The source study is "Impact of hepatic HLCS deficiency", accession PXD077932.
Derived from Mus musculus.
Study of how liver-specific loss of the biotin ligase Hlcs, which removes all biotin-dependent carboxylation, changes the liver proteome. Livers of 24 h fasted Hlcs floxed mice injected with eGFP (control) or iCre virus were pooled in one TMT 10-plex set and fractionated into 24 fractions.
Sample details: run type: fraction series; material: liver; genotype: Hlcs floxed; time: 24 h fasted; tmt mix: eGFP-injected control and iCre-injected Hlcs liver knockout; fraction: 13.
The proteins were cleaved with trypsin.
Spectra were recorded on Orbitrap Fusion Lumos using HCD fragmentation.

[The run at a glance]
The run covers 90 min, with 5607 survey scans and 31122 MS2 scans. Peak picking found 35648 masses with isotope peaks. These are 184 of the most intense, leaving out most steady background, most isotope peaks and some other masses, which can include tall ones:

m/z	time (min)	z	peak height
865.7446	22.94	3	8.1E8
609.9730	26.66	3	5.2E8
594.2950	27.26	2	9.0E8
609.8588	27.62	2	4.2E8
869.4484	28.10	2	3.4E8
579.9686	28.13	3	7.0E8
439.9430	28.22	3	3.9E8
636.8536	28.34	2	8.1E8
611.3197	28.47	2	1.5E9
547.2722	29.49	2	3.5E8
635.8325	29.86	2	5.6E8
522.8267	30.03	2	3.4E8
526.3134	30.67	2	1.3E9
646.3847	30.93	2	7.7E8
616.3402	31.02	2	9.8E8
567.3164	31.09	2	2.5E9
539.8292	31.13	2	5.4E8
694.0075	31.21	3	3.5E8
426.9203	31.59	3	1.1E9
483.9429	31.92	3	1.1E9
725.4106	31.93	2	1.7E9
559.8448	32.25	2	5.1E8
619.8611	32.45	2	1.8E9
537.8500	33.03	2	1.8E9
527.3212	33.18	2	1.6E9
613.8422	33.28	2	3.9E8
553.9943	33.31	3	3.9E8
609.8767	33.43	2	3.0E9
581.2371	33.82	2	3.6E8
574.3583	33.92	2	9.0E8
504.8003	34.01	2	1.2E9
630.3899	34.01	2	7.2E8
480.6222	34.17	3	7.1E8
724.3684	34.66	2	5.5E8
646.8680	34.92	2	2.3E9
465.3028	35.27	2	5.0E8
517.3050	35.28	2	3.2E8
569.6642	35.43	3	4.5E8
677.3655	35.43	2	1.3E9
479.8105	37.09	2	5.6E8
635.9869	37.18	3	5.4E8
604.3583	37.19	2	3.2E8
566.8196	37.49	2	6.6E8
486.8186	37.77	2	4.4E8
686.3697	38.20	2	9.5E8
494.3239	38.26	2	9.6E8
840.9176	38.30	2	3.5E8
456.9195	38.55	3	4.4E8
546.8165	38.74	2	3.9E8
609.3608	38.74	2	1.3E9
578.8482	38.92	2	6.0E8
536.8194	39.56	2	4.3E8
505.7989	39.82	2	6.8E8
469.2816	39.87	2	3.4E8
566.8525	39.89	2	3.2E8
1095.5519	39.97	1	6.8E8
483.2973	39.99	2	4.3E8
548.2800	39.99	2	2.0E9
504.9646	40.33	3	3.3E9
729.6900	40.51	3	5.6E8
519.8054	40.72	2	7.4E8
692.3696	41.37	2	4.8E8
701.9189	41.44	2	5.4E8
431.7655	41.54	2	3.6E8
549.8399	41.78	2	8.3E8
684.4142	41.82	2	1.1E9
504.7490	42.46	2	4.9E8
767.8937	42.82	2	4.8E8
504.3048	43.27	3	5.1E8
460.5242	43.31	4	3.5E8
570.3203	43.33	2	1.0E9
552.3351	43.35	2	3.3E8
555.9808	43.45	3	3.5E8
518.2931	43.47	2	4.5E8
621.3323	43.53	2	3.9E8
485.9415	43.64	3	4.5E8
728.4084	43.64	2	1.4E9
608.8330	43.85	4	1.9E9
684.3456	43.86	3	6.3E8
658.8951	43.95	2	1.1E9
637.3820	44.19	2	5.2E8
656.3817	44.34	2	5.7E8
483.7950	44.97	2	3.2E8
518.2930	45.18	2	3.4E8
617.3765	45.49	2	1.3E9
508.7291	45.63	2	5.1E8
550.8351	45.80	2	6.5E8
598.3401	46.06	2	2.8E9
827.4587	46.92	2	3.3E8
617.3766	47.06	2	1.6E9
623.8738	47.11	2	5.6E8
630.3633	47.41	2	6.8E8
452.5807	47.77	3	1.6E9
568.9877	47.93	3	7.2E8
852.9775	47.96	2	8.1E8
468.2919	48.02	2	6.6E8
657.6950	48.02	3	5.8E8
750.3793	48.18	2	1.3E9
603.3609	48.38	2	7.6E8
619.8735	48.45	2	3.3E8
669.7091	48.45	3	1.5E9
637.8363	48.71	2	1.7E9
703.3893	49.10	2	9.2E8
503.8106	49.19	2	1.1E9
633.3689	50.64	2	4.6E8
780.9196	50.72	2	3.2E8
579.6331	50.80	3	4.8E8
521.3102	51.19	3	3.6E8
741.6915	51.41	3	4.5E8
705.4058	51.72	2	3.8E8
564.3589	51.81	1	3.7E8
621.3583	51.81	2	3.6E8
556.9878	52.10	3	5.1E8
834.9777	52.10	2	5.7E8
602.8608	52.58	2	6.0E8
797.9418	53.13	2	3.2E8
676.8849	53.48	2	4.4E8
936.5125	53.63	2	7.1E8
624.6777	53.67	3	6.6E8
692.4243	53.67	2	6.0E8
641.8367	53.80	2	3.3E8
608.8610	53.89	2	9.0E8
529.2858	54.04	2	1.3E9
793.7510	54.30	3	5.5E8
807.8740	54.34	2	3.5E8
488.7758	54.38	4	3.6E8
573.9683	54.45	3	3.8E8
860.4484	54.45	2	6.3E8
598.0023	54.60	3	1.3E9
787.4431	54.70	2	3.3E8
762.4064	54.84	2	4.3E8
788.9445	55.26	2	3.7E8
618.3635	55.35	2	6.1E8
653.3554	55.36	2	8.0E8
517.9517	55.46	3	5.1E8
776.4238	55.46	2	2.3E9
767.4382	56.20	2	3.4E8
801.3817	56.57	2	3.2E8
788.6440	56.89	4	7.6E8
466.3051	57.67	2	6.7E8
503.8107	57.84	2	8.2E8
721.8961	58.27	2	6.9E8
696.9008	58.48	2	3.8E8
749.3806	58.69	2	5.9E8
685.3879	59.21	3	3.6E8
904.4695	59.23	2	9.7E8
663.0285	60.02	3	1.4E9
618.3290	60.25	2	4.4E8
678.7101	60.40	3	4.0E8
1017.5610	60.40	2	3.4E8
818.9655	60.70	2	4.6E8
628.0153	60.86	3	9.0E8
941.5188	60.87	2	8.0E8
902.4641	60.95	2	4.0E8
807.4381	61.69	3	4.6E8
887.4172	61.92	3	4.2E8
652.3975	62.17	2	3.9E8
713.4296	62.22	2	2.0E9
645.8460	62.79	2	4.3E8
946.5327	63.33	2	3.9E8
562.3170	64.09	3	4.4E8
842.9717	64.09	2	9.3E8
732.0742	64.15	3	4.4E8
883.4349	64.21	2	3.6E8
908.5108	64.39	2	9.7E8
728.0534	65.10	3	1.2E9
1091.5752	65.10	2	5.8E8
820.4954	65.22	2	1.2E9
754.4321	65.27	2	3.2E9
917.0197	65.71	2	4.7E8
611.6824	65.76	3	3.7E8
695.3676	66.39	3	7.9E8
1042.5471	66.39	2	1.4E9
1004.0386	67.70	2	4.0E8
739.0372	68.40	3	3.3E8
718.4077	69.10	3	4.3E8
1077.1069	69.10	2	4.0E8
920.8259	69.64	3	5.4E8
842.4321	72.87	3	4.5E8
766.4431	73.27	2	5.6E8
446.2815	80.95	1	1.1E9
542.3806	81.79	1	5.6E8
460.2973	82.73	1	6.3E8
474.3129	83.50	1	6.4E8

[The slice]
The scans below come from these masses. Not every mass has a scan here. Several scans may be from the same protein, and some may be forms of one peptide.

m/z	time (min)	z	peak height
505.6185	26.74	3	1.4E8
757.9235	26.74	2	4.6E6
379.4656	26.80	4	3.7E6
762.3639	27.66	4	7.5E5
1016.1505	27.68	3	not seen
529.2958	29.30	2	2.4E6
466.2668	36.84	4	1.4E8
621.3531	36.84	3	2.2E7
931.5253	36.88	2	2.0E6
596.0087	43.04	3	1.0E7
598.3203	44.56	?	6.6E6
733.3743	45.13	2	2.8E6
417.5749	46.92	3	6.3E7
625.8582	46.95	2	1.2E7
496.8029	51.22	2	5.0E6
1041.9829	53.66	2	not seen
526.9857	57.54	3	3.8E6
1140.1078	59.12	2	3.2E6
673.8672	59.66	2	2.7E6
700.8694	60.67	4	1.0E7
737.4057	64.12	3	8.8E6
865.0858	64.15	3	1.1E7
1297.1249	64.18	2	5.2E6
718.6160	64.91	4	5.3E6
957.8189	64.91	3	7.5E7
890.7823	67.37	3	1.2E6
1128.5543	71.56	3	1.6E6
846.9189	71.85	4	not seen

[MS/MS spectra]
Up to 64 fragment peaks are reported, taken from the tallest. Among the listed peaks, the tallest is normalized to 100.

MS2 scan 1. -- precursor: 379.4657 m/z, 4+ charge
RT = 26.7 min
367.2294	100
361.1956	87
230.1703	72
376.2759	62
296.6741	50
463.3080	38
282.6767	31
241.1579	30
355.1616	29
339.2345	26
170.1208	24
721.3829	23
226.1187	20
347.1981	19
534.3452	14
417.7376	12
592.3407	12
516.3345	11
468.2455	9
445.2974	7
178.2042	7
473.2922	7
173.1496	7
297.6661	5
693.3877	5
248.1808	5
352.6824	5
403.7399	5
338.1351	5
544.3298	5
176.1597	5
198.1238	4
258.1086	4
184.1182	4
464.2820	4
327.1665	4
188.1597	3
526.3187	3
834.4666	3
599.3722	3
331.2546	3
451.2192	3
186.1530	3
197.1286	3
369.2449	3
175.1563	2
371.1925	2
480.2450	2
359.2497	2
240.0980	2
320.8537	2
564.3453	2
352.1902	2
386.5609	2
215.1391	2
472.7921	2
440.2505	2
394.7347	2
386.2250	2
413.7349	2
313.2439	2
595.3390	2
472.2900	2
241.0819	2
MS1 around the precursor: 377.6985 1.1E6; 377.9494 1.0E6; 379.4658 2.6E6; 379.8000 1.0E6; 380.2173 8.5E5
Interpretation: [TMT6plex]-HPQELM[Oxidation]ASK[TMT6plex]
Estimated confidence: very high, 99%
Ions assigned:
- 367.2294: b1
- 361.1956: b4(2+)
- 230.1703: tag ion
- 376.2759: y1
- 296.6741: b3(2+)
- 463.3080: y2
- 355.1616: internal PQE
- 339.2345: a1
- 721.3829: b4
- 226.1187: internal PQ
- 534.3452: y3
- 417.7376: b5(2+)
- 592.3407: b3
- 516.3345: y3-H2O
- 468.2455: internal PQEL
- 445.2974: y2-H2O
- 693.3877: a4
- 352.6824: b4-NH3(2+)
- 198.1238: internal PQ-CO
- 258.1086: internal QE
- 184.1182: b1(2+)
- 464.2820: b2
- 834.4666: b5
- 371.1925: internal QEL
- 359.2497: y1-NH3
- 240.0980: internal QE-H2O
- 564.3453: a3
- 352.1902: b4-H2O(2+)

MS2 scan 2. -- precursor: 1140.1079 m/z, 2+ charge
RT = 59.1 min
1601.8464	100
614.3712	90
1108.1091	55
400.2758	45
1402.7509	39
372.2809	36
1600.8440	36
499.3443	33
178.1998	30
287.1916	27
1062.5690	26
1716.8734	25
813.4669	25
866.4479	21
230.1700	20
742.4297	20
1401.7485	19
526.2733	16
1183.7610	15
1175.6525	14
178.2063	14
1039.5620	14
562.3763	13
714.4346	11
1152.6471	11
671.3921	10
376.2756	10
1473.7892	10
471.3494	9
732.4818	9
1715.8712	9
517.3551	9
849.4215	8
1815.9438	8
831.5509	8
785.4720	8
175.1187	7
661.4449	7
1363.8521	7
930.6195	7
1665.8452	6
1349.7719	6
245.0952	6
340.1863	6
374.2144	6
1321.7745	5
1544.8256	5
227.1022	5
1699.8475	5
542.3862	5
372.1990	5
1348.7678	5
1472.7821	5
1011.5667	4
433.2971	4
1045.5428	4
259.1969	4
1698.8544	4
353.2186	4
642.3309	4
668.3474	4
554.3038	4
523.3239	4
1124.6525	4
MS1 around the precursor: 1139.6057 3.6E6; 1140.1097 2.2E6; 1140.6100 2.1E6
Interpretation: unidentified

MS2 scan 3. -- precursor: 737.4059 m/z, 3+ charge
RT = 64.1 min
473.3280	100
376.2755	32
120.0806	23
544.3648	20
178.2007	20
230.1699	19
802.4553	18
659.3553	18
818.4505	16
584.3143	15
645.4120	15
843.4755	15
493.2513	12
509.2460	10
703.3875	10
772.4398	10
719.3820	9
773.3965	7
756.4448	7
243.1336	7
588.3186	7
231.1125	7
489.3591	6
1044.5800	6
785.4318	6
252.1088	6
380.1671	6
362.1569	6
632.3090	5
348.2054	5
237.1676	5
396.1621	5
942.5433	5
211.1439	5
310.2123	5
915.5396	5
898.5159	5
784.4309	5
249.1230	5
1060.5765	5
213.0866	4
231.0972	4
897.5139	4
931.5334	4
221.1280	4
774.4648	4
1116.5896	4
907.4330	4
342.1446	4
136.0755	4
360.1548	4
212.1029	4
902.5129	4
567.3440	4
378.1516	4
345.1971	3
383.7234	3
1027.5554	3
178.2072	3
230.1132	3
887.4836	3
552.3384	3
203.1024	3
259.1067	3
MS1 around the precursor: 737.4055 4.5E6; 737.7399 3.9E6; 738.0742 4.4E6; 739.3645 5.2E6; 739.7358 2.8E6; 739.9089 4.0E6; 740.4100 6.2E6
Interpretation: [TMT6plex]-GDSVALAVQNELSIPQSPR
Estimated confidence: high, 90%
Ions assigned:
- 230.1699: tag ion
- 659.3553: b5
- 584.3143: y5
- 843.4755: b7
- 772.4398: b6
- 588.3186: b4
- 942.5433: b8
- 898.5159: y8 M+1
- 784.4309: y7
- 897.5139: y8

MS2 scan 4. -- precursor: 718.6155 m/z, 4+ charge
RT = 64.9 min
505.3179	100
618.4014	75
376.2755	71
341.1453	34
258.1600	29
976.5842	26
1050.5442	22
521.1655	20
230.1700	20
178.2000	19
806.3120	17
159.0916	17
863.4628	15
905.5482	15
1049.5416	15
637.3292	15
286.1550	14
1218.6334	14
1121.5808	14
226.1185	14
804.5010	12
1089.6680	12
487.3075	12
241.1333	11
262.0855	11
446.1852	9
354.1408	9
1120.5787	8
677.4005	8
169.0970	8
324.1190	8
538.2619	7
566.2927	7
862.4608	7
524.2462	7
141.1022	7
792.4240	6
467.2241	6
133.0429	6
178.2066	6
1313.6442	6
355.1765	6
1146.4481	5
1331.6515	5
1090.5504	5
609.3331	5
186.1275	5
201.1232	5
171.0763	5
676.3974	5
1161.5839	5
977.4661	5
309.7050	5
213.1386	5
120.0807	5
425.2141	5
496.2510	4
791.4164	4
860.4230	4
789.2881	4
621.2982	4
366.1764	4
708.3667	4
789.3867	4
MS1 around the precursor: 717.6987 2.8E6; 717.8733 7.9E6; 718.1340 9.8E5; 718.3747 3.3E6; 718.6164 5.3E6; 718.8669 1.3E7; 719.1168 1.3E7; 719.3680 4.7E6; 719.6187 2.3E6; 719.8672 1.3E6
Interpretation: WVC[Carbamidomethyl]TSGDPQDLAVTDHLATSVLEK[TMT6plex]
Estimated confidence: high, 90%
Ions assigned:
- 505.3179: y2
- 618.4014: y3
- 376.2755: y1
- 341.1453: internal DPQ
- 258.1600: a2
- 976.5842: y7
- 230.1700: tag ion
- 806.3120: b7
- 159.0916: immonium W
- 905.5482: y6
- 286.1550: b2
- 226.1185: internal PQ
- 804.5010: y5
- 1089.6680: y8
- 487.3075: y2-H2O
- 262.0855: internal C[Carbamidomethyl]T
- 446.1852: b3
- 354.1408: internal TDH
- 467.2241: internal TDHL
- 133.0429: immonium C(cam)
- 1146.4481: b10
- 201.1232: internal VT
- 309.7050: y3(2+)
- 366.1764: internal DHL

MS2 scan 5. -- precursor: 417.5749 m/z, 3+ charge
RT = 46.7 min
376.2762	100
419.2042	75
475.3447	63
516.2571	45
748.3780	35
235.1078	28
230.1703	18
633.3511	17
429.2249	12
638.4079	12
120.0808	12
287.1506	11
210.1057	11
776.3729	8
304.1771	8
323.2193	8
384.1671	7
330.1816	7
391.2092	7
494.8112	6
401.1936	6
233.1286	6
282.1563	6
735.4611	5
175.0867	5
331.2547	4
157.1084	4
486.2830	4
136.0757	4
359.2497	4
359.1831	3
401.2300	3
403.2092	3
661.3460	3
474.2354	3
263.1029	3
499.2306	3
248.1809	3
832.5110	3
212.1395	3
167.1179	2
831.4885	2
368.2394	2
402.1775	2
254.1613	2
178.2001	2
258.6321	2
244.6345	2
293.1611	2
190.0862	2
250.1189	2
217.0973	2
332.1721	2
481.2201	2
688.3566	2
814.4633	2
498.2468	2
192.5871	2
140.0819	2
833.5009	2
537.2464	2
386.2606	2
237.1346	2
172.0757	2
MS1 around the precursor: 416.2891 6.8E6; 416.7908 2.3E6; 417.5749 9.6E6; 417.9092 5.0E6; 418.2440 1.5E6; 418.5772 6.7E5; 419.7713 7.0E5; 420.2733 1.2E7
Interpretation: DFRPPYVK[TMT6plex]
Estimated confidence: very high, 99%
Ions assigned:
- 376.2762: y1
- 419.2042: b3
- 475.3447: y2
- 516.2571: b4
- 748.3780: a6
- 235.1078: a2
- 230.1703: tag ion
- 638.4079: y3
- 120.0808: immonium F
- 210.1057: b3(2+)
- 776.3729: b6
- 304.1771: internal FR
- 391.2092: a3
- 494.8112: y6(2+)
- 401.1936: b3-H2O
- 735.4611: y4
- 136.0757: immonium Y
- 359.2497: y1-NH3
- 401.2300: internal FRP
- 263.1029: b2
- 499.2306: b4-NH3
- 832.5110: y5
- 402.1775: b3-NH3
- 254.1613: internal RP
- 258.6321: b4(2+)
- 250.1189: b4-NH3(2+)
- 498.2468: b4-H2O

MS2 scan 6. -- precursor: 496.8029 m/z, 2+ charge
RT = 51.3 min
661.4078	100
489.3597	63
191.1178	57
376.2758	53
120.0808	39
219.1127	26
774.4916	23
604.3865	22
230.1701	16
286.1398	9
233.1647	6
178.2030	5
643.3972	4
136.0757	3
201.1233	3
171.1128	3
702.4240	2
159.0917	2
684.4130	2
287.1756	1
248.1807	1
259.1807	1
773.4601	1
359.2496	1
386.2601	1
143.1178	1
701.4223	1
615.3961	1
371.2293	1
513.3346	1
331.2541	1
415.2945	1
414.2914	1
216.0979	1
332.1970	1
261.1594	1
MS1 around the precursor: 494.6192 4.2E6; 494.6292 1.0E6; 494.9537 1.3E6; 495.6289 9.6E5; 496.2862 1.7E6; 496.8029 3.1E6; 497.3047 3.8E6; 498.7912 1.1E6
Interpretation: AFIGDIK[TMT6plex]
Estimated confidence: very high, 98%
Ions assigned:
- 661.4078: y4
- 489.3597: y2
- 191.1178: a2
- 376.2758: y1
- 120.0808: immonium F
- 219.1127: b2
- 774.4916: y5
- 604.3865: y3
- 230.1701: tag ion
- 286.1398: internal IGD
- 233.1647: internal FI-CO
- 643.3972: y4-H2O
- 171.1128: internal IG
- 359.2496: y1-NH3
- 143.1178: internal IG-CO
- 332.1970: b3
- 261.1594: internal FI

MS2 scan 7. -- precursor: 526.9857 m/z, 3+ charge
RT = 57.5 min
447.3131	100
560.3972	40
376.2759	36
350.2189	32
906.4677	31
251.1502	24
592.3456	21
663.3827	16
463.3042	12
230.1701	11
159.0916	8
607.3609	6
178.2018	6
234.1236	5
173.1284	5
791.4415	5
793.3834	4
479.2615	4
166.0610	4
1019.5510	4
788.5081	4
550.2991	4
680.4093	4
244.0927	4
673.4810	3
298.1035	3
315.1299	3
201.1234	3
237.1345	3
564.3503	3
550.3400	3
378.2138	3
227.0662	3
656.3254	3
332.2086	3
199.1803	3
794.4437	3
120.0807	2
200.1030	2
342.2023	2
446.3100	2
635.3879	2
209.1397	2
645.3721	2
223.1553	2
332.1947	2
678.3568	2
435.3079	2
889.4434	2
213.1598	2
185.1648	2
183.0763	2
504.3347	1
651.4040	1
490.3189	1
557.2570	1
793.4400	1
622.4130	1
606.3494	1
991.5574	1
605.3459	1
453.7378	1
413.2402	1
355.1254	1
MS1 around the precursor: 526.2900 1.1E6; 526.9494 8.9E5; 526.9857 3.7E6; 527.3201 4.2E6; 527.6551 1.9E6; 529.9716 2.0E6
Interpretation: IHVLEAQDLIAK[TMT6plex]
Estimated confidence: very high, 99%
Ions assigned:
- 447.3131: y2
- 560.3972: y3
- 376.2759: y1
- 350.2189: b3
- 906.4677: b8
- 251.1502: b2
- 592.3456: b5
- 663.3827: b6
- 463.3042: b4
- 230.1701: tag ion
- 791.4415: b7
- 479.2615: internal HVLE
- 1019.5510: b9
- 788.5081: y5
- 244.0927: internal QD
- 673.4810: y4
- 315.1299: internal AQD
- 237.1345: internal HV
- 564.3503: a5
- 332.2086: b3-H2O
- 200.1030: internal AQ
- 342.2023: internal VLE
- 635.3879: a6
- 209.1397: internal HV-CO
- 645.3721: b6-H2O
- 223.1553: a2
- 332.1947: b6(2+)
- 435.3079: a4
- 889.4434: b8-NH3
- 213.1598: internal VL
- 185.1648: internal VL-CO
- 991.5574: a9
- 453.7378: b8(2+)
- 413.2402: internal VLEA

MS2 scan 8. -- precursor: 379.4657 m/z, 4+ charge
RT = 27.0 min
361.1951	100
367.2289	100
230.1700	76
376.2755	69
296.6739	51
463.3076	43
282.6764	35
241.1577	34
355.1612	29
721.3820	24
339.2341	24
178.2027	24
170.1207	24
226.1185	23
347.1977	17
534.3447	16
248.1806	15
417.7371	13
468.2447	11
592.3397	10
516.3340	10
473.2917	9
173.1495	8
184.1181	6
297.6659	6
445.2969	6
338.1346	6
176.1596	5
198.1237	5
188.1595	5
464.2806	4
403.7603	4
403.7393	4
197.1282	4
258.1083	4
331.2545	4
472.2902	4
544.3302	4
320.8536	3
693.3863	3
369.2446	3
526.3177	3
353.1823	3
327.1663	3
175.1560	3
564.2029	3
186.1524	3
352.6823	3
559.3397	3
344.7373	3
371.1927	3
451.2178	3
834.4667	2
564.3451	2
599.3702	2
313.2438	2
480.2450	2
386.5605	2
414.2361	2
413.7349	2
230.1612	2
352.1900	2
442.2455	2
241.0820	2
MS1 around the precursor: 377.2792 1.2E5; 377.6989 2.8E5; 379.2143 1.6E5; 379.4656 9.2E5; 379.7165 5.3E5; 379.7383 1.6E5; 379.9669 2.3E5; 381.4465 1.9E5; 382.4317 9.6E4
The same precursor as scan 1 and at about the same time. Recurring here: that scan's b3(2+), b4, b4(2+), b5, b5(2+), y1, y2 and y3.
Interpretation: [TMT6plex]-HPQELM[Oxidation]ASK[TMT6plex]
Estimated confidence: very high, 99%
Ions assigned:
- 361.1951: b4(2+)
- 367.2289: b1
- 230.1700: tag ion
- 376.2755: y1
- 296.6739: b3(2+)
- 463.3076: y2
- 355.1612: internal PQE
- 721.3820: b4
- 339.2341: a1
- 226.1185: internal PQ
- 534.3447: y3
- 417.7371: b5(2+)
- 468.2447: internal PQEL
- 592.3397: b3
- 516.3340: y3-H2O
- 184.1181: b1(2+)
- 445.2969: y2-H2O
- 198.1237: internal PQ-CO
- 464.2806: b2
- 258.1083: internal QE
- 693.3863: a4
- 353.1823: internal QEL-H2O
- 352.6823: b4-NH3(2+)
- 371.1927: internal QEL
- 834.4667: b5
- 564.3451: a3
- 352.1900: b4-H2O(2+)

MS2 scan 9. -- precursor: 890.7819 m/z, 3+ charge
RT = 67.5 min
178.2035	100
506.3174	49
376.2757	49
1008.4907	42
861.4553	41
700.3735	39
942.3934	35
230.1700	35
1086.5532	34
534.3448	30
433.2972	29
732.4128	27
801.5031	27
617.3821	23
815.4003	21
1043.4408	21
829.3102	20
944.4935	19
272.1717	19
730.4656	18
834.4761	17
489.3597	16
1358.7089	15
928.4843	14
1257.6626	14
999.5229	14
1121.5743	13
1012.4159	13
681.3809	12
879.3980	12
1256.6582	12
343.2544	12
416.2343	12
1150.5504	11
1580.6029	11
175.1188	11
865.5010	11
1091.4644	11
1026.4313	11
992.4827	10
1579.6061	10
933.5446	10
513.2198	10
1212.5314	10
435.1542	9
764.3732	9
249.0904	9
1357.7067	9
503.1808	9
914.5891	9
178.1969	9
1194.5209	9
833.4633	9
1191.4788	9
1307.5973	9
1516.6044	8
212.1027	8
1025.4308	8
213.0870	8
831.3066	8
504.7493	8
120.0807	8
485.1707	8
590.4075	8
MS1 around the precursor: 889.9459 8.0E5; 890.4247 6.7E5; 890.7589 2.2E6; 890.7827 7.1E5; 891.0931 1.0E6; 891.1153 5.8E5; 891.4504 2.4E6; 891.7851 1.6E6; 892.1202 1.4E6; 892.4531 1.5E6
Interpretation: [TMT6plex]-IYPEEM[Oxidation]IQTGISAIDGM[Oxidation]NSIAR
Estimated confidence: very high, 99%
Ions assigned:
- 506.3174: b2
- 1008.4907: b6
- 861.4553: b5
- 700.3735: y7-CH4SO
- 230.1700: tag ion
- 1086.5532: y11-CH4SO
- 732.4128: b4
- 815.4003: y8-CH4SO
- 944.4935: b6-CH4SO
- 1358.7089: y14-CH4SO M+1
- 928.4843: y9-CH4SO
- 1257.6626: y13-CH4SO M+1
- 999.5229: y10-CH4SO
- 1121.5743: b7
- 879.3980: y8
- 1256.6582: y13-CH4SO
- 343.2544: b1
- 1150.5504: y11
- 175.1188: y1
- 992.4827: y9
- 764.3732: y7
- 1357.7067: y14-CH4SO
- 503.1808: internal PEEM[Oxidation]
- 833.4633: a5

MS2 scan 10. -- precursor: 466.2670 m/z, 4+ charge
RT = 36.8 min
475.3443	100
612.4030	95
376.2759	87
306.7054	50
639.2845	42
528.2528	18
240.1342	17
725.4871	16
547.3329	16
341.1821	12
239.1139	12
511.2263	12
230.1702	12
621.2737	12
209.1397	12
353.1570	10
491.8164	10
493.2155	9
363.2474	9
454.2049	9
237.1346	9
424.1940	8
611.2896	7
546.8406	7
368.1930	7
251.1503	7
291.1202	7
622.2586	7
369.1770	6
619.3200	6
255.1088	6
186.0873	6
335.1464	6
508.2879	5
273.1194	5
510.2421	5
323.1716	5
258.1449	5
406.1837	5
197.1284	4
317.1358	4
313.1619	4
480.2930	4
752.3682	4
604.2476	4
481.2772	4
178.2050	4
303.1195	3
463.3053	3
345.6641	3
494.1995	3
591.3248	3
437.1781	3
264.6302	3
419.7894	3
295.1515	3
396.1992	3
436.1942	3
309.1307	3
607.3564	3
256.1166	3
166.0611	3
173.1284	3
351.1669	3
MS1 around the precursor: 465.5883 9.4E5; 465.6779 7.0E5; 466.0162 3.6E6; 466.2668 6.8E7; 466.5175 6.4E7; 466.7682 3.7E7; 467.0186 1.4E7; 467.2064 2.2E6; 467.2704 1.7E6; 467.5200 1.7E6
Interpretation: NTHTGQVRGSLVHVK[TMT6plex]
Estimated confidence: high, 85%
Ions assigned:
- 475.3443: y2
- 612.4030: y3
- 376.2759: y1
- 306.7054: y3(2+)
- 639.2845: b6
- 240.1342: internal GSL-H2O
- 239.1139: internal TH
- 511.2263: b5
- 230.1702: tag ion
- 621.2737: b6-H2O
- 209.1397: internal VH-CO
- 353.1570: b3
- 493.2155: b5-H2O
- 454.2049: b4
- 237.1346: internal VH
- 424.1940: internal HTGQ
- 611.2896: a6
- 622.2586: b6-NH3
- 186.0873: internal GQ
- 335.1464: b3-H2O
- 258.1449: internal GSL
- 494.1995: b5-NH3
- 437.1781: b4-NH3
- 436.1942: b4-H2O
- 256.1166: b5(2+)

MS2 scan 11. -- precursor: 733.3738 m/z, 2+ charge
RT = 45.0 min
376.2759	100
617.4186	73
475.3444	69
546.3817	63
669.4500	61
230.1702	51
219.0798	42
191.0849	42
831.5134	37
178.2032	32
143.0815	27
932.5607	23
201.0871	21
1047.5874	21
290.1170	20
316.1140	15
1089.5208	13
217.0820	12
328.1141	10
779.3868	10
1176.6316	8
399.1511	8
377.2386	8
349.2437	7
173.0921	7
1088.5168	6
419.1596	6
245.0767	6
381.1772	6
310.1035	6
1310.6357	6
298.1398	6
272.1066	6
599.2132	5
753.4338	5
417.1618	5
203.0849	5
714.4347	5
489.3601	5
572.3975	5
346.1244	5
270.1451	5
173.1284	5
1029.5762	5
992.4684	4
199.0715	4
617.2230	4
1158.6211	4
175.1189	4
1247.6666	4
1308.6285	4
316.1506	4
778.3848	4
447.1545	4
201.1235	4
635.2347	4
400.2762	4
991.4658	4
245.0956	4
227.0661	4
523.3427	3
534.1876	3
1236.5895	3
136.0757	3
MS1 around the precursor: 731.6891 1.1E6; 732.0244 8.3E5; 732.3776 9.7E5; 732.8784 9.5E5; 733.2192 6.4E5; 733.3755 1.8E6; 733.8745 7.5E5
Interpretation: SMAEDTVDAAVK[TMT6plex]
Estimated confidence: very high, 99%
Ions assigned:
- 376.2759: y1
- 617.4186: y4
- 475.3444: y2
- 546.3817: y3
- 230.1702: tag ion
- 219.0798: b2
- 191.0849: a2
- 831.5134: y6
- 143.0815: internal AA
- 932.5607: y7
- 201.0871: internal AE
- 1047.5874: y8
- 290.1170: b3
- 316.1140: internal AED
- 217.0820: internal DT
- 328.1141: internal EDT-H2O
- 1176.6316: y9
- 173.0921: internal AE-CO
- 419.1596: b4
- 245.0767: internal ED
- 298.1398: internal DTV-H2O
- 272.1066: b3-H2O
- 417.1618: internal AEDT
- 203.0849: internal MA
- 714.4347: y5-H2O
- 346.1244: internal EDT
- 173.1284: internal TV-CO
- 1029.5762: y8-H2O
- 199.0715: internal DT-H2O
- 617.2230: b6-H2O
- 1158.6211: y9-H2O
- 1247.6666: y10
- 316.1506: internal DTV
- 447.1545: internal MAED
- 201.1235: internal TV
- 635.2347: b6
- 227.0661: internal ED-H2O
- 534.1876: b5

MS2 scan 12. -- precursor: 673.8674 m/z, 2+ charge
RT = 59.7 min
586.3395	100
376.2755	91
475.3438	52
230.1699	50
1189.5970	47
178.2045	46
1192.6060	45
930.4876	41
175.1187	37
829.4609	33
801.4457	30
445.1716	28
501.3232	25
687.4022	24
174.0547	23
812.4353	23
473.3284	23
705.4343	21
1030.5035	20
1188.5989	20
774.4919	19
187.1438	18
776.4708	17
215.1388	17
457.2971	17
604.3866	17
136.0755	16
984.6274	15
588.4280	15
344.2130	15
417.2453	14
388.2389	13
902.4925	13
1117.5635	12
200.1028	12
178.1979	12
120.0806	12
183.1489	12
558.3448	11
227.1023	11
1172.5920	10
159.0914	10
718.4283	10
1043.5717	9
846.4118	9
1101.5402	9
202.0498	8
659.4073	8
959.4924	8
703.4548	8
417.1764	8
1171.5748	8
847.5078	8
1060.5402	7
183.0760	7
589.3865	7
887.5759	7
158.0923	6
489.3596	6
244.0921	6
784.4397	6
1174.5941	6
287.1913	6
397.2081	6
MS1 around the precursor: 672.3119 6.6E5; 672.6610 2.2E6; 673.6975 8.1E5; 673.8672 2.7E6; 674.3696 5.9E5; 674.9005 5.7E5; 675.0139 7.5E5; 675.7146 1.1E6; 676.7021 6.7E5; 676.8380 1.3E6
Interpretation: [TMT6plex]-GTLWNEIER
Estimated confidence: very high, 99%
Ions assigned:
- 230.1699: tag ion
- 930.4876: b6
- 175.1187: y1
- 801.4457: b5
- 501.3232: b3
- 687.4022: b4
- 473.3284: a3
- 417.2453: y3
- 388.2389: b2
- 902.4925: a6
- 159.0914: immonium W
- 1043.5717: b7
- 846.4118: y6
- 659.4073: a4
- 959.4924: y7
- 1060.5402: y8
- 158.0923: y1-NH3
- 287.1913: b1

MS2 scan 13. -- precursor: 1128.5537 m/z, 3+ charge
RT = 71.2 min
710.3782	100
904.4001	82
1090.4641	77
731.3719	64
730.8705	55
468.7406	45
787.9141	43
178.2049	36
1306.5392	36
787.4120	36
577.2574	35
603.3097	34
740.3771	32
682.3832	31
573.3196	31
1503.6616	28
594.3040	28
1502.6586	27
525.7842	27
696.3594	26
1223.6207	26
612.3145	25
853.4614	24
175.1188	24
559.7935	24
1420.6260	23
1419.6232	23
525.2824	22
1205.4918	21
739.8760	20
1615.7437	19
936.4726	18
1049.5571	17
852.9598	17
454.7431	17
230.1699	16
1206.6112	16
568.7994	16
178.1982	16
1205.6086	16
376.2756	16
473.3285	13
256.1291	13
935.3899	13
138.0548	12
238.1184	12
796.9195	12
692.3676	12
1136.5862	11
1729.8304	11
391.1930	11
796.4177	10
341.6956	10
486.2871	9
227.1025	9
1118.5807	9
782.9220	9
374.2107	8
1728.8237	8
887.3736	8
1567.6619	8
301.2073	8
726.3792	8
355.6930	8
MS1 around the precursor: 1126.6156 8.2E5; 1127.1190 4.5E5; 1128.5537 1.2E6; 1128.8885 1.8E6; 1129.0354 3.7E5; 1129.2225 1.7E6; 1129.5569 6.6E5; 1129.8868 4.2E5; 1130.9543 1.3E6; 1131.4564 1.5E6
Interpretation: [TMT6plex]-AQGSHPELSSPASILIM[Oxidation]LTDGEPTEGETDR
Estimated confidence: very high, 99%
Ions assigned:
- 710.3782: b5
- 904.4001: y8
- 1090.4641: y10
- 731.3719: b13-H2O(2+) M+1
- 730.8705: b13-H2O(2+)
- 468.7406: b7(2+)
- 787.9141: b14-H2O(2+) M+1
- 1306.5392: y12
- 787.4120: b14-H2O(2+)
- 577.2574: y5
- 603.3097: b10-H2O(2+)
- 740.3771: b13(2+) M+1
- 682.3832: a5
- 573.3196: b4
- 1503.6616: y14-CH4SO M+1
- 1502.6586: y14-CH4SO
- 525.7842: b8(2+) M+1
- 696.3594: b12(2+)
- 1223.6207: b10
- 612.3145: b10(2+)
- 853.4614: b15(2+) M+1
- 175.1188: y1
- 559.7935: b9-H2O(2+)
- 1420.6260: y13 M+1
- 1419.6232: y13
- 525.2824: b8(2+)
- 1205.4918: y11
- 739.8760: b13(2+)
- 1615.7437: y15-CH4SO
- 936.4726: b7
- 1049.5571: b8
- 852.9598: b15(2+)
- 230.1699: tag ion
- 1206.6112: b10-H2O M+1
- 568.7994: b9(2+)
- 1205.6086: b10-H2O
- 256.1291: internal SPA
- 238.1184: internal SPA-H2O
- 796.9195: b14(2+) M+1
- 692.3676: b5-H2O
- 1136.5862: b9
- 1729.8304: y16-CH4SO M+1
- 391.1930: y3
- 796.4177: b14(2+)
- 486.2871: b3
- 227.1025: internal PE
- 1118.5807: b9-H2O
- 374.2107: internal LIM[Oxidation]
- 1728.8237: y16-CH4SO
- 887.3736: y8-NH3
- 301.2073: b1
- 355.6930: b5(2+)

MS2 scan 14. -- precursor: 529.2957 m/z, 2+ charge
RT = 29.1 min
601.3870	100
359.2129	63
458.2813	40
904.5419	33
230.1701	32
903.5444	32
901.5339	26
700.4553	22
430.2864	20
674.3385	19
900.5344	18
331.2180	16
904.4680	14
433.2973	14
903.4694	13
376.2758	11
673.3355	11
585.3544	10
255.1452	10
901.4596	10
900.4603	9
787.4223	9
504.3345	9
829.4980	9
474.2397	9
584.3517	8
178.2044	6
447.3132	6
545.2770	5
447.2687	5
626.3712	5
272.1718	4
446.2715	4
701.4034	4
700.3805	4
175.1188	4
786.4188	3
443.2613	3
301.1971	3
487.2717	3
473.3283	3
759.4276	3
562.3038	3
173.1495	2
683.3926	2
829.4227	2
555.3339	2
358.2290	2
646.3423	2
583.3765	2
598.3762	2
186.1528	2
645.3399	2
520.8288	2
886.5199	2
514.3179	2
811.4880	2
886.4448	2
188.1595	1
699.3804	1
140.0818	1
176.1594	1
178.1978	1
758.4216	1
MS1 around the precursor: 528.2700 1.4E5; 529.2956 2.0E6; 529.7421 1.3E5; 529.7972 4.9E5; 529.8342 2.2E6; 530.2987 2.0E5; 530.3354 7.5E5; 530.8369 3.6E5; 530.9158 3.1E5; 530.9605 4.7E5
Interpretation: [TMT6plex]-EDAQLPR
Estimated confidence: very high, 98%
Ions assigned:
- 359.2129: b1
- 230.1701: tag ion
- 331.2180: a1
- 673.3355: b4
- 255.1452: y2-NH3
- 474.2397: b2
- 584.3517: y5
- 545.2770: b3
- 272.1718: y2
- 175.1188: y1
- 786.4188: b5
- 645.3399: a4
- 699.3804: y6
- 758.4216: a5

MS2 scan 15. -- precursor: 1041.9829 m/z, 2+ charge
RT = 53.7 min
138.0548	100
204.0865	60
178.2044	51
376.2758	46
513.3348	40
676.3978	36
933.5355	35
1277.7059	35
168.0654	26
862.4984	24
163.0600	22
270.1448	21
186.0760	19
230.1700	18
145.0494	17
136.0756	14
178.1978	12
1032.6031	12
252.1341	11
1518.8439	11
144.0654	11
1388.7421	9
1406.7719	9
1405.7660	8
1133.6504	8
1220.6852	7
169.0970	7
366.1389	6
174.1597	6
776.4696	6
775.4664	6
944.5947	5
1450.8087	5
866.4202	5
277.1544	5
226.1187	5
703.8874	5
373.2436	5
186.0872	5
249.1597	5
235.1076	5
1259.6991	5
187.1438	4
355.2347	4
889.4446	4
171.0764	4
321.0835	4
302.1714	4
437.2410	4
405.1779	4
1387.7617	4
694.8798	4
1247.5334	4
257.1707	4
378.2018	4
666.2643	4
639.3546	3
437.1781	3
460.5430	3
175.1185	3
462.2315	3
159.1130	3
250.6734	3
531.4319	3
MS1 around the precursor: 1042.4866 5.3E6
Interpretation: no peptide assigned

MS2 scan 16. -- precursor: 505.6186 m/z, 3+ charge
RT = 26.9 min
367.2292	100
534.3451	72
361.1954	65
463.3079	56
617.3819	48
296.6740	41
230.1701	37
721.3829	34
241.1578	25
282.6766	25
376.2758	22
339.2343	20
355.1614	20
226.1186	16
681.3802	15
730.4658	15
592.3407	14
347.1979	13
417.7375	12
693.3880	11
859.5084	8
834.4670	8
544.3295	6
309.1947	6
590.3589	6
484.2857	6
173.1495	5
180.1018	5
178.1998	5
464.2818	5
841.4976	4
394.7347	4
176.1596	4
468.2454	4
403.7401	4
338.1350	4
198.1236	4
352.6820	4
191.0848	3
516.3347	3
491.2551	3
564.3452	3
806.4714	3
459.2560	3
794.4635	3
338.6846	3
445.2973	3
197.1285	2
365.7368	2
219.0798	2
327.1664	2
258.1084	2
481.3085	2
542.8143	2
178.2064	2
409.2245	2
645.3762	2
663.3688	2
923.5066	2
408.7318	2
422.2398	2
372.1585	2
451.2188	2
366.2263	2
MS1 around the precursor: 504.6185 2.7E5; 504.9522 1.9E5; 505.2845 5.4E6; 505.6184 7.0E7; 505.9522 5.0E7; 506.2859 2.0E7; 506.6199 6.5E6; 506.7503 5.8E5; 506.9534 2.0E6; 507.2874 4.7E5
The same neutral mass as scan 1, at another charge and at about the same time. Shared peaks include that scan's b3(2+), b4, b4(2+), b5, b5(2+), y1, y2 and y3.
Interpretation: [TMT6plex]-HPQELM[Oxidation]ASK[TMT6plex]
Estimated confidence: very high, 99%
Ions assigned:
- 367.2292: b1
- 534.3451: y3
- 361.1954: b4(2+)
- 463.3079: y2
- 617.3819: y4-CH4SO
- 296.6740: b3(2+)
- 230.1701: tag ion
- 721.3829: b4
- 376.2758: y1
- 339.2343: a1
- 355.1614: internal PQE
- 226.1186: internal PQ
- 681.3802: y4
- 730.4658: y5-CH4SO
- 592.3407: b3
- 417.7375: b5(2+)
- 693.3880: a4
- 859.5084: y6-CH4SO
- 834.4670: b5
- 484.2857: precursor-CH4SO(3+)
- 464.2818: b2
- 468.2454: internal PQEL
- 198.1236: internal PQ-CO
- 352.6820: b4-NH3(2+)
- 191.0848: internal M[Oxidation]A-CO
- 516.3347: y3-H2O
- 491.2551: b6(2+)
- 564.3452: a3
- 806.4714: a5
- 794.4635: y5
- 445.2973: y2-H2O
- 219.0798: internal M[Oxidation]A
- 258.1084: internal QE
- 409.2245: b5-NH3(2+)
- 663.3688: y4-H2O
- 923.5066: y6
- 408.7318: b5-H2O(2+)

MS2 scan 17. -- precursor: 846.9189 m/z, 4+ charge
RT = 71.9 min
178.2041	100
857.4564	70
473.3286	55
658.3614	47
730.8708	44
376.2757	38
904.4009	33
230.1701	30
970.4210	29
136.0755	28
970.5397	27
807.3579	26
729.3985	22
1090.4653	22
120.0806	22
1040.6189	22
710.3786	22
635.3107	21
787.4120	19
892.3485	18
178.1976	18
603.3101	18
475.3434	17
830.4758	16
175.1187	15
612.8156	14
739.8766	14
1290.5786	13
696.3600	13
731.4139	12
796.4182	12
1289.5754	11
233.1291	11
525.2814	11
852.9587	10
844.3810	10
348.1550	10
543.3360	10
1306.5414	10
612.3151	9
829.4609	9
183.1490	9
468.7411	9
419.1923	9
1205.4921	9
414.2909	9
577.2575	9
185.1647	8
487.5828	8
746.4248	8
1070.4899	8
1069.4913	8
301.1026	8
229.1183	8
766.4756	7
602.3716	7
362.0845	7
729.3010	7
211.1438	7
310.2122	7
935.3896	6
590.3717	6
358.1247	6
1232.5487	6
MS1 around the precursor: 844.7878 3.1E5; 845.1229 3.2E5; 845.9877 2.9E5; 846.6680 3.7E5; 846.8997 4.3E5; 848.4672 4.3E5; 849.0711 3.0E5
Interpretation: [TMT6plex]-AQGSHPELSSPASILIM[Oxidation]LTDGEPTEGETDR selected as M+1
Estimated confidence: very high, 99%
Ions assigned:
- 730.8708: b13-H2O(2+)
- 904.4009: y8
- 230.1701: tag ion
- 1090.4653: y10
- 710.3786: b5
- 787.4120: b14-H2O(2+)
- 603.3101: b10-H2O(2+)
- 175.1187: y1
- 612.8156: b10(2+) M+1
- 739.8766: b13(2+)
- 696.3600: b12(2+)
- 796.4182: b14(2+)
- 525.2814: b8(2+)
- 852.9587: b15(2+)
- 1306.5414: y12
- 612.3151: b10(2+)
- 468.7411: b7(2+)
- 1205.4921: y11
- 577.2575: y5

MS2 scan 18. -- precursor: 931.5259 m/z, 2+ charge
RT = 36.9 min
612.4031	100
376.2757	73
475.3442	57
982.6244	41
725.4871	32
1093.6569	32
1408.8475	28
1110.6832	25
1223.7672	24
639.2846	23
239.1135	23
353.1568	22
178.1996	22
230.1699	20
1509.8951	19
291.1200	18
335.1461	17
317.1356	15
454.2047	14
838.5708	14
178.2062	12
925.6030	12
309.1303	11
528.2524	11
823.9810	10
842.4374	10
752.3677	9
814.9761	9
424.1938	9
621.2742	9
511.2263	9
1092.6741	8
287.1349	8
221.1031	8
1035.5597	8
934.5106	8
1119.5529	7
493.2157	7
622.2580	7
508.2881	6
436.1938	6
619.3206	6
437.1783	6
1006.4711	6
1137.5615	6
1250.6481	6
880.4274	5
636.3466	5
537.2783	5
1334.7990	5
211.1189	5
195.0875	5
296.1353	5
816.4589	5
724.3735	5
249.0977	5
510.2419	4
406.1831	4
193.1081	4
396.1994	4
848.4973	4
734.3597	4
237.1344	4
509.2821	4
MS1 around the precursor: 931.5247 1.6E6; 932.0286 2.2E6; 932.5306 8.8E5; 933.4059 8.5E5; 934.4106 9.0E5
The same neutral mass as scan 10, in a different charge state and at about the same time. The peaks in common include scan 10's b3, b4, b5, b6, y1, y2 and y3.
Interpretation: NTHTGQVRGSLVHVK[TMT6plex]
Estimated confidence: high, 85%
Ions assigned:
- 612.4031: y3
- 376.2757: y1
- 475.3442: y2
- 1408.8475: y11
- 1223.7672: y9
- 639.2846: b6
- 239.1135: internal TH
- 353.1568: b3
- 230.1699: tag ion
- 1509.8951: y12
- 335.1461: b3-H2O
- 454.2047: b4
- 823.9810: y13(2+)
- 814.9761: y13-H2O(2+)
- 424.1938: internal HTGQ
- 621.2742: b6-H2O
- 511.2263: b5
- 287.1349: internal TGQ
- 221.1031: internal TH-H2O
- 493.2157: b5-H2O
- 622.2580: b6-NH3
- 436.1938: b4-H2O
- 437.1783: b4-NH3
- 1334.7990: y10-NH3
- 211.1189: internal TH-CO
- 296.1353: internal HTG
- 237.1344: internal VH

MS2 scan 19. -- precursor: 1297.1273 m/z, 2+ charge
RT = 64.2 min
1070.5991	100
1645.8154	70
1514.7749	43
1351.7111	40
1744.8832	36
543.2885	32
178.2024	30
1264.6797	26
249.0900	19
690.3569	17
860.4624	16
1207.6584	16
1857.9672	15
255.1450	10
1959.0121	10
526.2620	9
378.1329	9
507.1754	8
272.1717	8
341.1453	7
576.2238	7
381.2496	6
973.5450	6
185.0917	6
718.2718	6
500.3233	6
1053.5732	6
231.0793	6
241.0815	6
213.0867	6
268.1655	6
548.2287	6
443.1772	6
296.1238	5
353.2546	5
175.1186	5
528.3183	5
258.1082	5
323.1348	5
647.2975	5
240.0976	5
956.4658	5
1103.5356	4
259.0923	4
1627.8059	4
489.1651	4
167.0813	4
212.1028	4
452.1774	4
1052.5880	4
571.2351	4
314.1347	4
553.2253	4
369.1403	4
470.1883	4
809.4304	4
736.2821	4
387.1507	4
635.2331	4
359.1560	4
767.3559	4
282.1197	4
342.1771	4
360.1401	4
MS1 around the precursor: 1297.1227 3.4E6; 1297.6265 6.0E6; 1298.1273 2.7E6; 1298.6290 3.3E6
Interpretation: M[Oxidation]TEEQTLVMYSGHPLGLFPSSPR
Estimated confidence: very high, 99%
Ions assigned:
- 1070.5991: y10
- 1645.8154: y15
- 1514.7749: y14
- 1351.7111: y13
- 1744.8832: y16
- 543.2885: y5
- 1264.6797: y12
- 249.0900: b2
- 690.3569: y6
- 860.4624: y8
- 1207.6584: y11
- 1857.9672: y17
- 255.1450: y2-NH3
- 1959.0121: y18
- 526.2620: y5-NH3
- 378.1329: b3
- 507.1754: b4
- 272.1717: y2
- 341.1453: internal EQT-H2O
- 381.2496: internal PLGL
- 973.5450: y9
- 185.0917: b2-CH4SO
- 718.2718: b6-H2O
- 1053.5732: y10-NH3
- 231.0793: b2-H2O
- 241.0815: internal EE-H2O
- 268.1655: internal PLG
- 443.1772: b4-CH4SO
- 175.1186: y1
- 528.3183: internal PLGLF
- 258.1082: internal EQ
- 240.0976: internal EQ-H2O
- 259.0923: internal EE
- 1627.8059: y15-H2O
- 489.1651: b4-H2O
- 1052.5880: y10-H2O
- 571.2351: b5-CH4SO
- 314.1347: b3-CH4SO
- 369.1403: internal EEQ-H2O
- 736.2821: b6
- 387.1507: internal EEQ
- 635.2331: b5
- 359.1560: internal EQT
- 282.1197: internal SGH
- 342.1771: y3-NH3
- 360.1401: internal TEE

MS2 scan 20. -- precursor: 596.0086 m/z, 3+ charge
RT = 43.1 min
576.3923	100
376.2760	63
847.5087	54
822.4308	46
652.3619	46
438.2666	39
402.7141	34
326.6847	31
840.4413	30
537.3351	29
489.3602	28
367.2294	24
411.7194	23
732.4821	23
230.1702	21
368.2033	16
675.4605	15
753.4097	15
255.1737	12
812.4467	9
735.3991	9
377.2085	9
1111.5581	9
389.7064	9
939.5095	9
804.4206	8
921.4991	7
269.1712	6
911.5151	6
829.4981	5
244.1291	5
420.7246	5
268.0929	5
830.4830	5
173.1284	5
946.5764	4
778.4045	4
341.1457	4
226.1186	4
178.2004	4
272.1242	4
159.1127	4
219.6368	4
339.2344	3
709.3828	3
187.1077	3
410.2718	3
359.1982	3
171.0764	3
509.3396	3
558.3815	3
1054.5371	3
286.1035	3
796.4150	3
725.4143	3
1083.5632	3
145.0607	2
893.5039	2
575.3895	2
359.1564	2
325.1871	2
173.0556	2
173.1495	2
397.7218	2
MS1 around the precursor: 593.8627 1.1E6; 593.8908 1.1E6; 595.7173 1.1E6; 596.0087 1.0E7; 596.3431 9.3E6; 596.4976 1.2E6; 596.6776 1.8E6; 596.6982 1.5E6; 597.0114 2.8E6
Interpretation: [TMT6plex]-HAVDTSVN[Deamidated]GVSIK[TMT6plex]
Estimated confidence: very high, 99%
Ions assigned:
- 576.3923: y3
- 376.2760: y1
- 847.5087: y6
- 822.4308: b6-H2O
- 652.3619: b4
- 438.2666: b2
- 326.6847: b4(2+)
- 840.4413: b6
- 537.3351: b3
- 489.3602: y2
- 367.2294: b1
- 411.7194: b6-H2O(2+)
- 732.4821: y5
- 230.1702: tag ion
- 368.2033: b5-H2O(2+)
- 675.4605: y4
- 753.4097: b5
- 812.4467: a6
- 735.3991: b5-H2O
- 377.2085: b5(2+)
- 1111.5581: b9
- 939.5095: b7
- 921.4991: b7-H2O
- 269.1712: b3(2+)
- 911.5151: a7
- 829.4981: y6-H2O
- 244.1291: internal GVS
- 420.7246: b6(2+)
- 830.4830: y6-NH3
- 946.5764: y7
- 226.1186: internal GVS-H2O
- 272.1242: internal VN[Deamidated]G
- 159.1127: internal SV-CO
- 219.6368: b2(2+)
- 339.2344: a1
- 187.1077: internal SV
- 410.2718: a2
- 509.3396: a3
- 558.3815: y3-H2O
- 1054.5371: b8
- 725.4143: a5
- 1083.5632: a9
- 145.0607: internal N[Deamidated]G-CO
- 893.5039: precursor(2+)
- 359.1564: internal SVN[Deamidated]G
- 173.0556: internal N[Deamidated]G

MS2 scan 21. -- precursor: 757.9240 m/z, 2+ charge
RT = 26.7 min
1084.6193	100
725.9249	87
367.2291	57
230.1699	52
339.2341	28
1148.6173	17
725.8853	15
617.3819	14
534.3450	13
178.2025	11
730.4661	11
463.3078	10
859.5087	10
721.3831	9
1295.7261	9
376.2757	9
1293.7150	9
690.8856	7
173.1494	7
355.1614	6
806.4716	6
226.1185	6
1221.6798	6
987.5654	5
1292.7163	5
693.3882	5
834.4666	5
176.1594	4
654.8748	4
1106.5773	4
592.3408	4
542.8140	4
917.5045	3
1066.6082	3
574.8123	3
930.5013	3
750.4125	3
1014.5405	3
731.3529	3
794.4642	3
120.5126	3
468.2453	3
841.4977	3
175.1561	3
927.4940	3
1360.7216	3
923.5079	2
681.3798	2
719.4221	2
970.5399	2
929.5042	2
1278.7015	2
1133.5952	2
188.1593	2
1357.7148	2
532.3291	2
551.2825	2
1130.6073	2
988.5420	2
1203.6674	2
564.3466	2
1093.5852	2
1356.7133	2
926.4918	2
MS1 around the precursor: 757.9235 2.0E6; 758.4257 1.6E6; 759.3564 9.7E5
Same neutral mass as scan 1, at another charge and at about the same time. The peaks in common include that scan's b1, b3, b4, b5, y1, y2 and y3.
Interpretation: [TMT6plex]-HPQELM[Oxidation]ASK[TMT6plex]
Estimated confidence: very high, 99%
Ions assigned:
- 1084.6193: y8-CH4SO
- 725.9249: precursor-CH4SO(2+)
- 367.2291: b1
- 230.1699: tag ion
- 339.2341: a1
- 1148.6173: y8
- 617.3819: y4-CH4SO
- 534.3450: y3
- 730.4661: y5-CH4SO
- 463.3078: y2
- 859.5087: y6-CH4SO
- 721.3831: b4
- 376.2757: y1
- 355.1614: internal PQE
- 806.4716: a5
- 987.5654: y7-CH4SO
- 693.3882: a4
- 834.4666: b5
- 592.3408: b3
- 542.8140: y8-CH4SO(2+)
- 917.5045: b6-CH4SO
- 574.8123: y8(2+)
- 794.4642: y5
- 468.2453: internal PQEL
- 923.5079: y6
- 681.3798: y4
- 1130.6073: y8-H2O
- 988.5420: b7-CH4SO
- 564.3466: a3

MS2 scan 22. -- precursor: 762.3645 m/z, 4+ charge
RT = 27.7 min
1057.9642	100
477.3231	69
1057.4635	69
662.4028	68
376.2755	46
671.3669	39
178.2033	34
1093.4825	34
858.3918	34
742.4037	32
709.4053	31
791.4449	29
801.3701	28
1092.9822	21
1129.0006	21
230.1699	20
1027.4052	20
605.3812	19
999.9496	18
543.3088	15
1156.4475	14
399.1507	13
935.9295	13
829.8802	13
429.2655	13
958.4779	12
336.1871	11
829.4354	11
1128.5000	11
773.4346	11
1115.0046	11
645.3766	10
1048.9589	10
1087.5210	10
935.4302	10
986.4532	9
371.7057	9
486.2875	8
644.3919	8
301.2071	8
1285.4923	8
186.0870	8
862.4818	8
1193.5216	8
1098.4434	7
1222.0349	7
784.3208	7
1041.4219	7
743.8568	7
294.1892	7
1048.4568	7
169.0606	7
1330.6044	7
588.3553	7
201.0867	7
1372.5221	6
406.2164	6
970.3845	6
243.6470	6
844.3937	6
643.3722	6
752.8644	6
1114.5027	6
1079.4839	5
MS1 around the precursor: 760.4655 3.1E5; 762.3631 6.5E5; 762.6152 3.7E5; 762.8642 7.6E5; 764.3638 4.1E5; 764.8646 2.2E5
Interpretation: [TMT6plex]-AQGGQASEEGADRN[Deamidated]GGPGEDAAEGQTK[TMT6plex]
Estimated confidence: very high, 99%
Ions assigned:
- 1057.9642: b20(2+) M+1
- 477.3231: y2
- 1057.4635: b20(2+)
- 662.4028: y4
- 376.2755: y1
- 671.3669: b5
- 1093.4825: b21(2+) M+1
- 858.3918: b16(2+)
- 742.4037: b6
- 791.4449: y5
- 801.3701: b14(2+)
- 1092.9822: b21(2+)
- 1129.0006: b22(2+) M+1
- 230.1699: tag ion
- 605.3812: y3
- 999.9496: b19(2+)
- 543.3088: b4
- 399.1507: internal PGED
- 935.9295: b18(2+) M+1
- 829.8802: b15(2+)
- 429.2655: b2
- 958.4779: b8
- 829.4354: b7
- 1128.5000: b22(2+)
- 773.4346: y5-H2O
- 645.3766: y4-NH3
- 1048.9589: b20-NH3(2+)
- 1087.5210: b9
- 935.4302: b18(2+)
- 486.2875: b3
- 644.3919: y4-H2O
- 301.2071: b1
- 186.0870: internal QG
- 862.4818: y6
- 743.8568: b13(2+)
- 294.1892: y3-H2O(2+)
- 1048.4568: b20-H2O(2+)
- 1330.6044: b12
- 588.3553: y3-NH3
- 201.0867: internal AE
- 643.3722: a5

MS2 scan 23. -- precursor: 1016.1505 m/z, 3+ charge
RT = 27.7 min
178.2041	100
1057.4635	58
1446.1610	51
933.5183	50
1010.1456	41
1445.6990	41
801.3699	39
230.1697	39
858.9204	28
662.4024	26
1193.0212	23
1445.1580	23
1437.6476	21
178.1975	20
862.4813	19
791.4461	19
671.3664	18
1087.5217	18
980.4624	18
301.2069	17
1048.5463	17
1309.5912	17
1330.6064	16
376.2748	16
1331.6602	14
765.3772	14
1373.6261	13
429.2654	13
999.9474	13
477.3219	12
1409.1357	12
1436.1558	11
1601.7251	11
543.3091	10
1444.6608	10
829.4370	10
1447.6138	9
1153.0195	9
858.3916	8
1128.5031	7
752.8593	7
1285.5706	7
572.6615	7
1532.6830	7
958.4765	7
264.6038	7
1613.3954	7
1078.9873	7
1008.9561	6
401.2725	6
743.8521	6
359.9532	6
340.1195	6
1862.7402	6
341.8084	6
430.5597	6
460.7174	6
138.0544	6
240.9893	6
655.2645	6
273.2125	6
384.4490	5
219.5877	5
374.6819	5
The same neutral mass as scan 22, in a different charge state and at about the same time. The peaks in common include that scan's b19(2+), b20(2+), b22(2+), y1, y2, y4, y5 and y6.
Interpretation: [TMT6plex]-AQGGQASEEGADRN[Deamidated]GGPGEDAAEGQTK[TMT6plex]
Estimated confidence: very high, 99%
Ions assigned:
- 1057.4635: b20(2+)
- 933.5183: y7
- 1010.1456: precursor-H2O(3+)
- 1445.6990: y13
- 801.3699: b14(2+)
- 230.1697: tag ion
- 858.9204: y15(2+)
- 662.4024: y4
- 1193.0212: b23(2+)
- 862.4813: y6
- 791.4461: y5
- 671.3664: b5
- 1087.5217: b9
- 980.4624: y18(2+)
- 301.2069: b1
- 1048.5463: y8
- 1309.5912: y25(2+)
- 1330.6064: b12
- 376.2748: y1
- 1331.6602: y11
- 1373.6261: y26(2+)
- 429.2654: b2
- 999.9474: b19(2+)
- 477.3219: y2
- 1601.7251: b14
- 543.3091: b4
- 829.4370: b7
- 1153.0195: y21(2+)
- 858.3916: b16(2+)
- 1128.5031: b22(2+)
- 1285.5706: b25(2+)
- 958.4765: b8
- 401.2725: a2
- 743.8521: b13(2+)
- 273.2125: a1

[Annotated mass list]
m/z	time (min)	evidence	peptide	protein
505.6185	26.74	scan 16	[TMT6plex]-HPQELM[Oxidation]ASK[TMT6plex]	Ces2e
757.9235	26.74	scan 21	[TMT6plex]-HPQELM[Oxidation]ASK[TMT6plex]	Ces2e
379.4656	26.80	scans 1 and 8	[TMT6plex]-HPQELM[Oxidation]ASK[TMT6plex]	Ces2e
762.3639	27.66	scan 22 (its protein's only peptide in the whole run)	[TMT6plex]-AQGGQASEEGADRN[Deamidated]GGPGEDAAEGQTK[TMT6plex]	Lyar (rests on one peptide)
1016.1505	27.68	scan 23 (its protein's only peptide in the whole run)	[TMT6plex]-AQGGQASEEGADRN[Deamidated]GGPGEDAAEGQTK[TMT6plex]	Lyar (rests on one peptide)
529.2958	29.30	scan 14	[TMT6plex]-EDAQLPR	Smap2
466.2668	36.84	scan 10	NTHTGQVRGSLVHVK[TMT6plex]	Ces2e
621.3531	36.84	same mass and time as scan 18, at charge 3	NTHTGQVRGSLVHVK[TMT6plex]	Ces2e
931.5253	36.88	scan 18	NTHTGQVRGSLVHVK[TMT6plex]	Ces2e
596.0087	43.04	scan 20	[TMT6plex]-HAVDTSVN[Deamidated]GVSIK[TMT6plex]	Itih1
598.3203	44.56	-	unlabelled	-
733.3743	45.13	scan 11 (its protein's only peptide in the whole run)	SMAEDTVDAAVK[TMT6plex]	Gpd2 (rests on one peptide)
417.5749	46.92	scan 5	DFRPPYVK[TMT6plex]	Ces2e
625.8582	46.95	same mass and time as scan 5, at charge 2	DFRPPYVK[TMT6plex]	Ces2e
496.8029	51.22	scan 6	AFIGDIK[TMT6plex]	Itih1
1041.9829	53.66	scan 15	unlabelled	-
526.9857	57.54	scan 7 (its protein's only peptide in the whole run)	IHVLEAQDLIAK[TMT6plex]	Esyt1 (rests on one peptide)
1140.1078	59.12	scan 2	unlabelled	-
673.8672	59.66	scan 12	[TMT6plex]-GTLWNEIER	Stk16
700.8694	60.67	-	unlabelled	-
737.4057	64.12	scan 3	[TMT6plex]-GDSVALAVQNELSIPQSPR	Stk16
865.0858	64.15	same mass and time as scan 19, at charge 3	M[Oxidation]TEEQTLVMYSGHPLGLFPSSPR	Uroc1
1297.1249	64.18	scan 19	M[Oxidation]TEEQTLVMYSGHPLGLFPSSPR	Uroc1
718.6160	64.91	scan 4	WVC[Carbamidomethyl]TSGDPQDLAVTDHLATSVLEK[TMT6plex]	Uroc1
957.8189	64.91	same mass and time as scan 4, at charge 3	WVC[Carbamidomethyl]TSGDPQDLAVTDHLATSVLEK[TMT6plex]	Uroc1
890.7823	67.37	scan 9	[TMT6plex]-IYPEEM[Oxidation]IQTGISAIDGM[Oxidation]NSIAR	Atp6v1b2
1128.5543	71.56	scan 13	[TMT6plex]-AQGSHPELSSPASILIM[Oxidation]LTDGEPTEGETDR	Itih1
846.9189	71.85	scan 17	[TMT6plex]-AQGSHPELSSPASILIM[Oxidation]LTDGEPTEGETDR selected as M+1	Itih1

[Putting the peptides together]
- Scans 1, 5, 8, 10, 16, 18 and 21: 3 peptides of Pyrethroid hydrolase Ces2e (Ces2e, Q8BK48). These scans cover residues 35-49, 322-330 and 447-454 of its 559 residues.
- Scans 3 and 12: 2 peptides of Serine/threonine-protein kinase 16 (Stk16, O88697). These scans cover residues 104-112 and 242-260 of its 305 residues.
- Scans 4 and 19: 2 peptides of Urocanate hydratase (Uroc1, Q8VC12). These scans cover residues 148-170 and 451-474 of its 676 residues.
- Scans 6, 13, 17 and 20: 3 peptides of Inter-alpha-trypsin inhibitor heavy chain H1 (Itih1, Q61702). These scans cover residues 39-51, 105-111 and 381-410 of its 907 residues.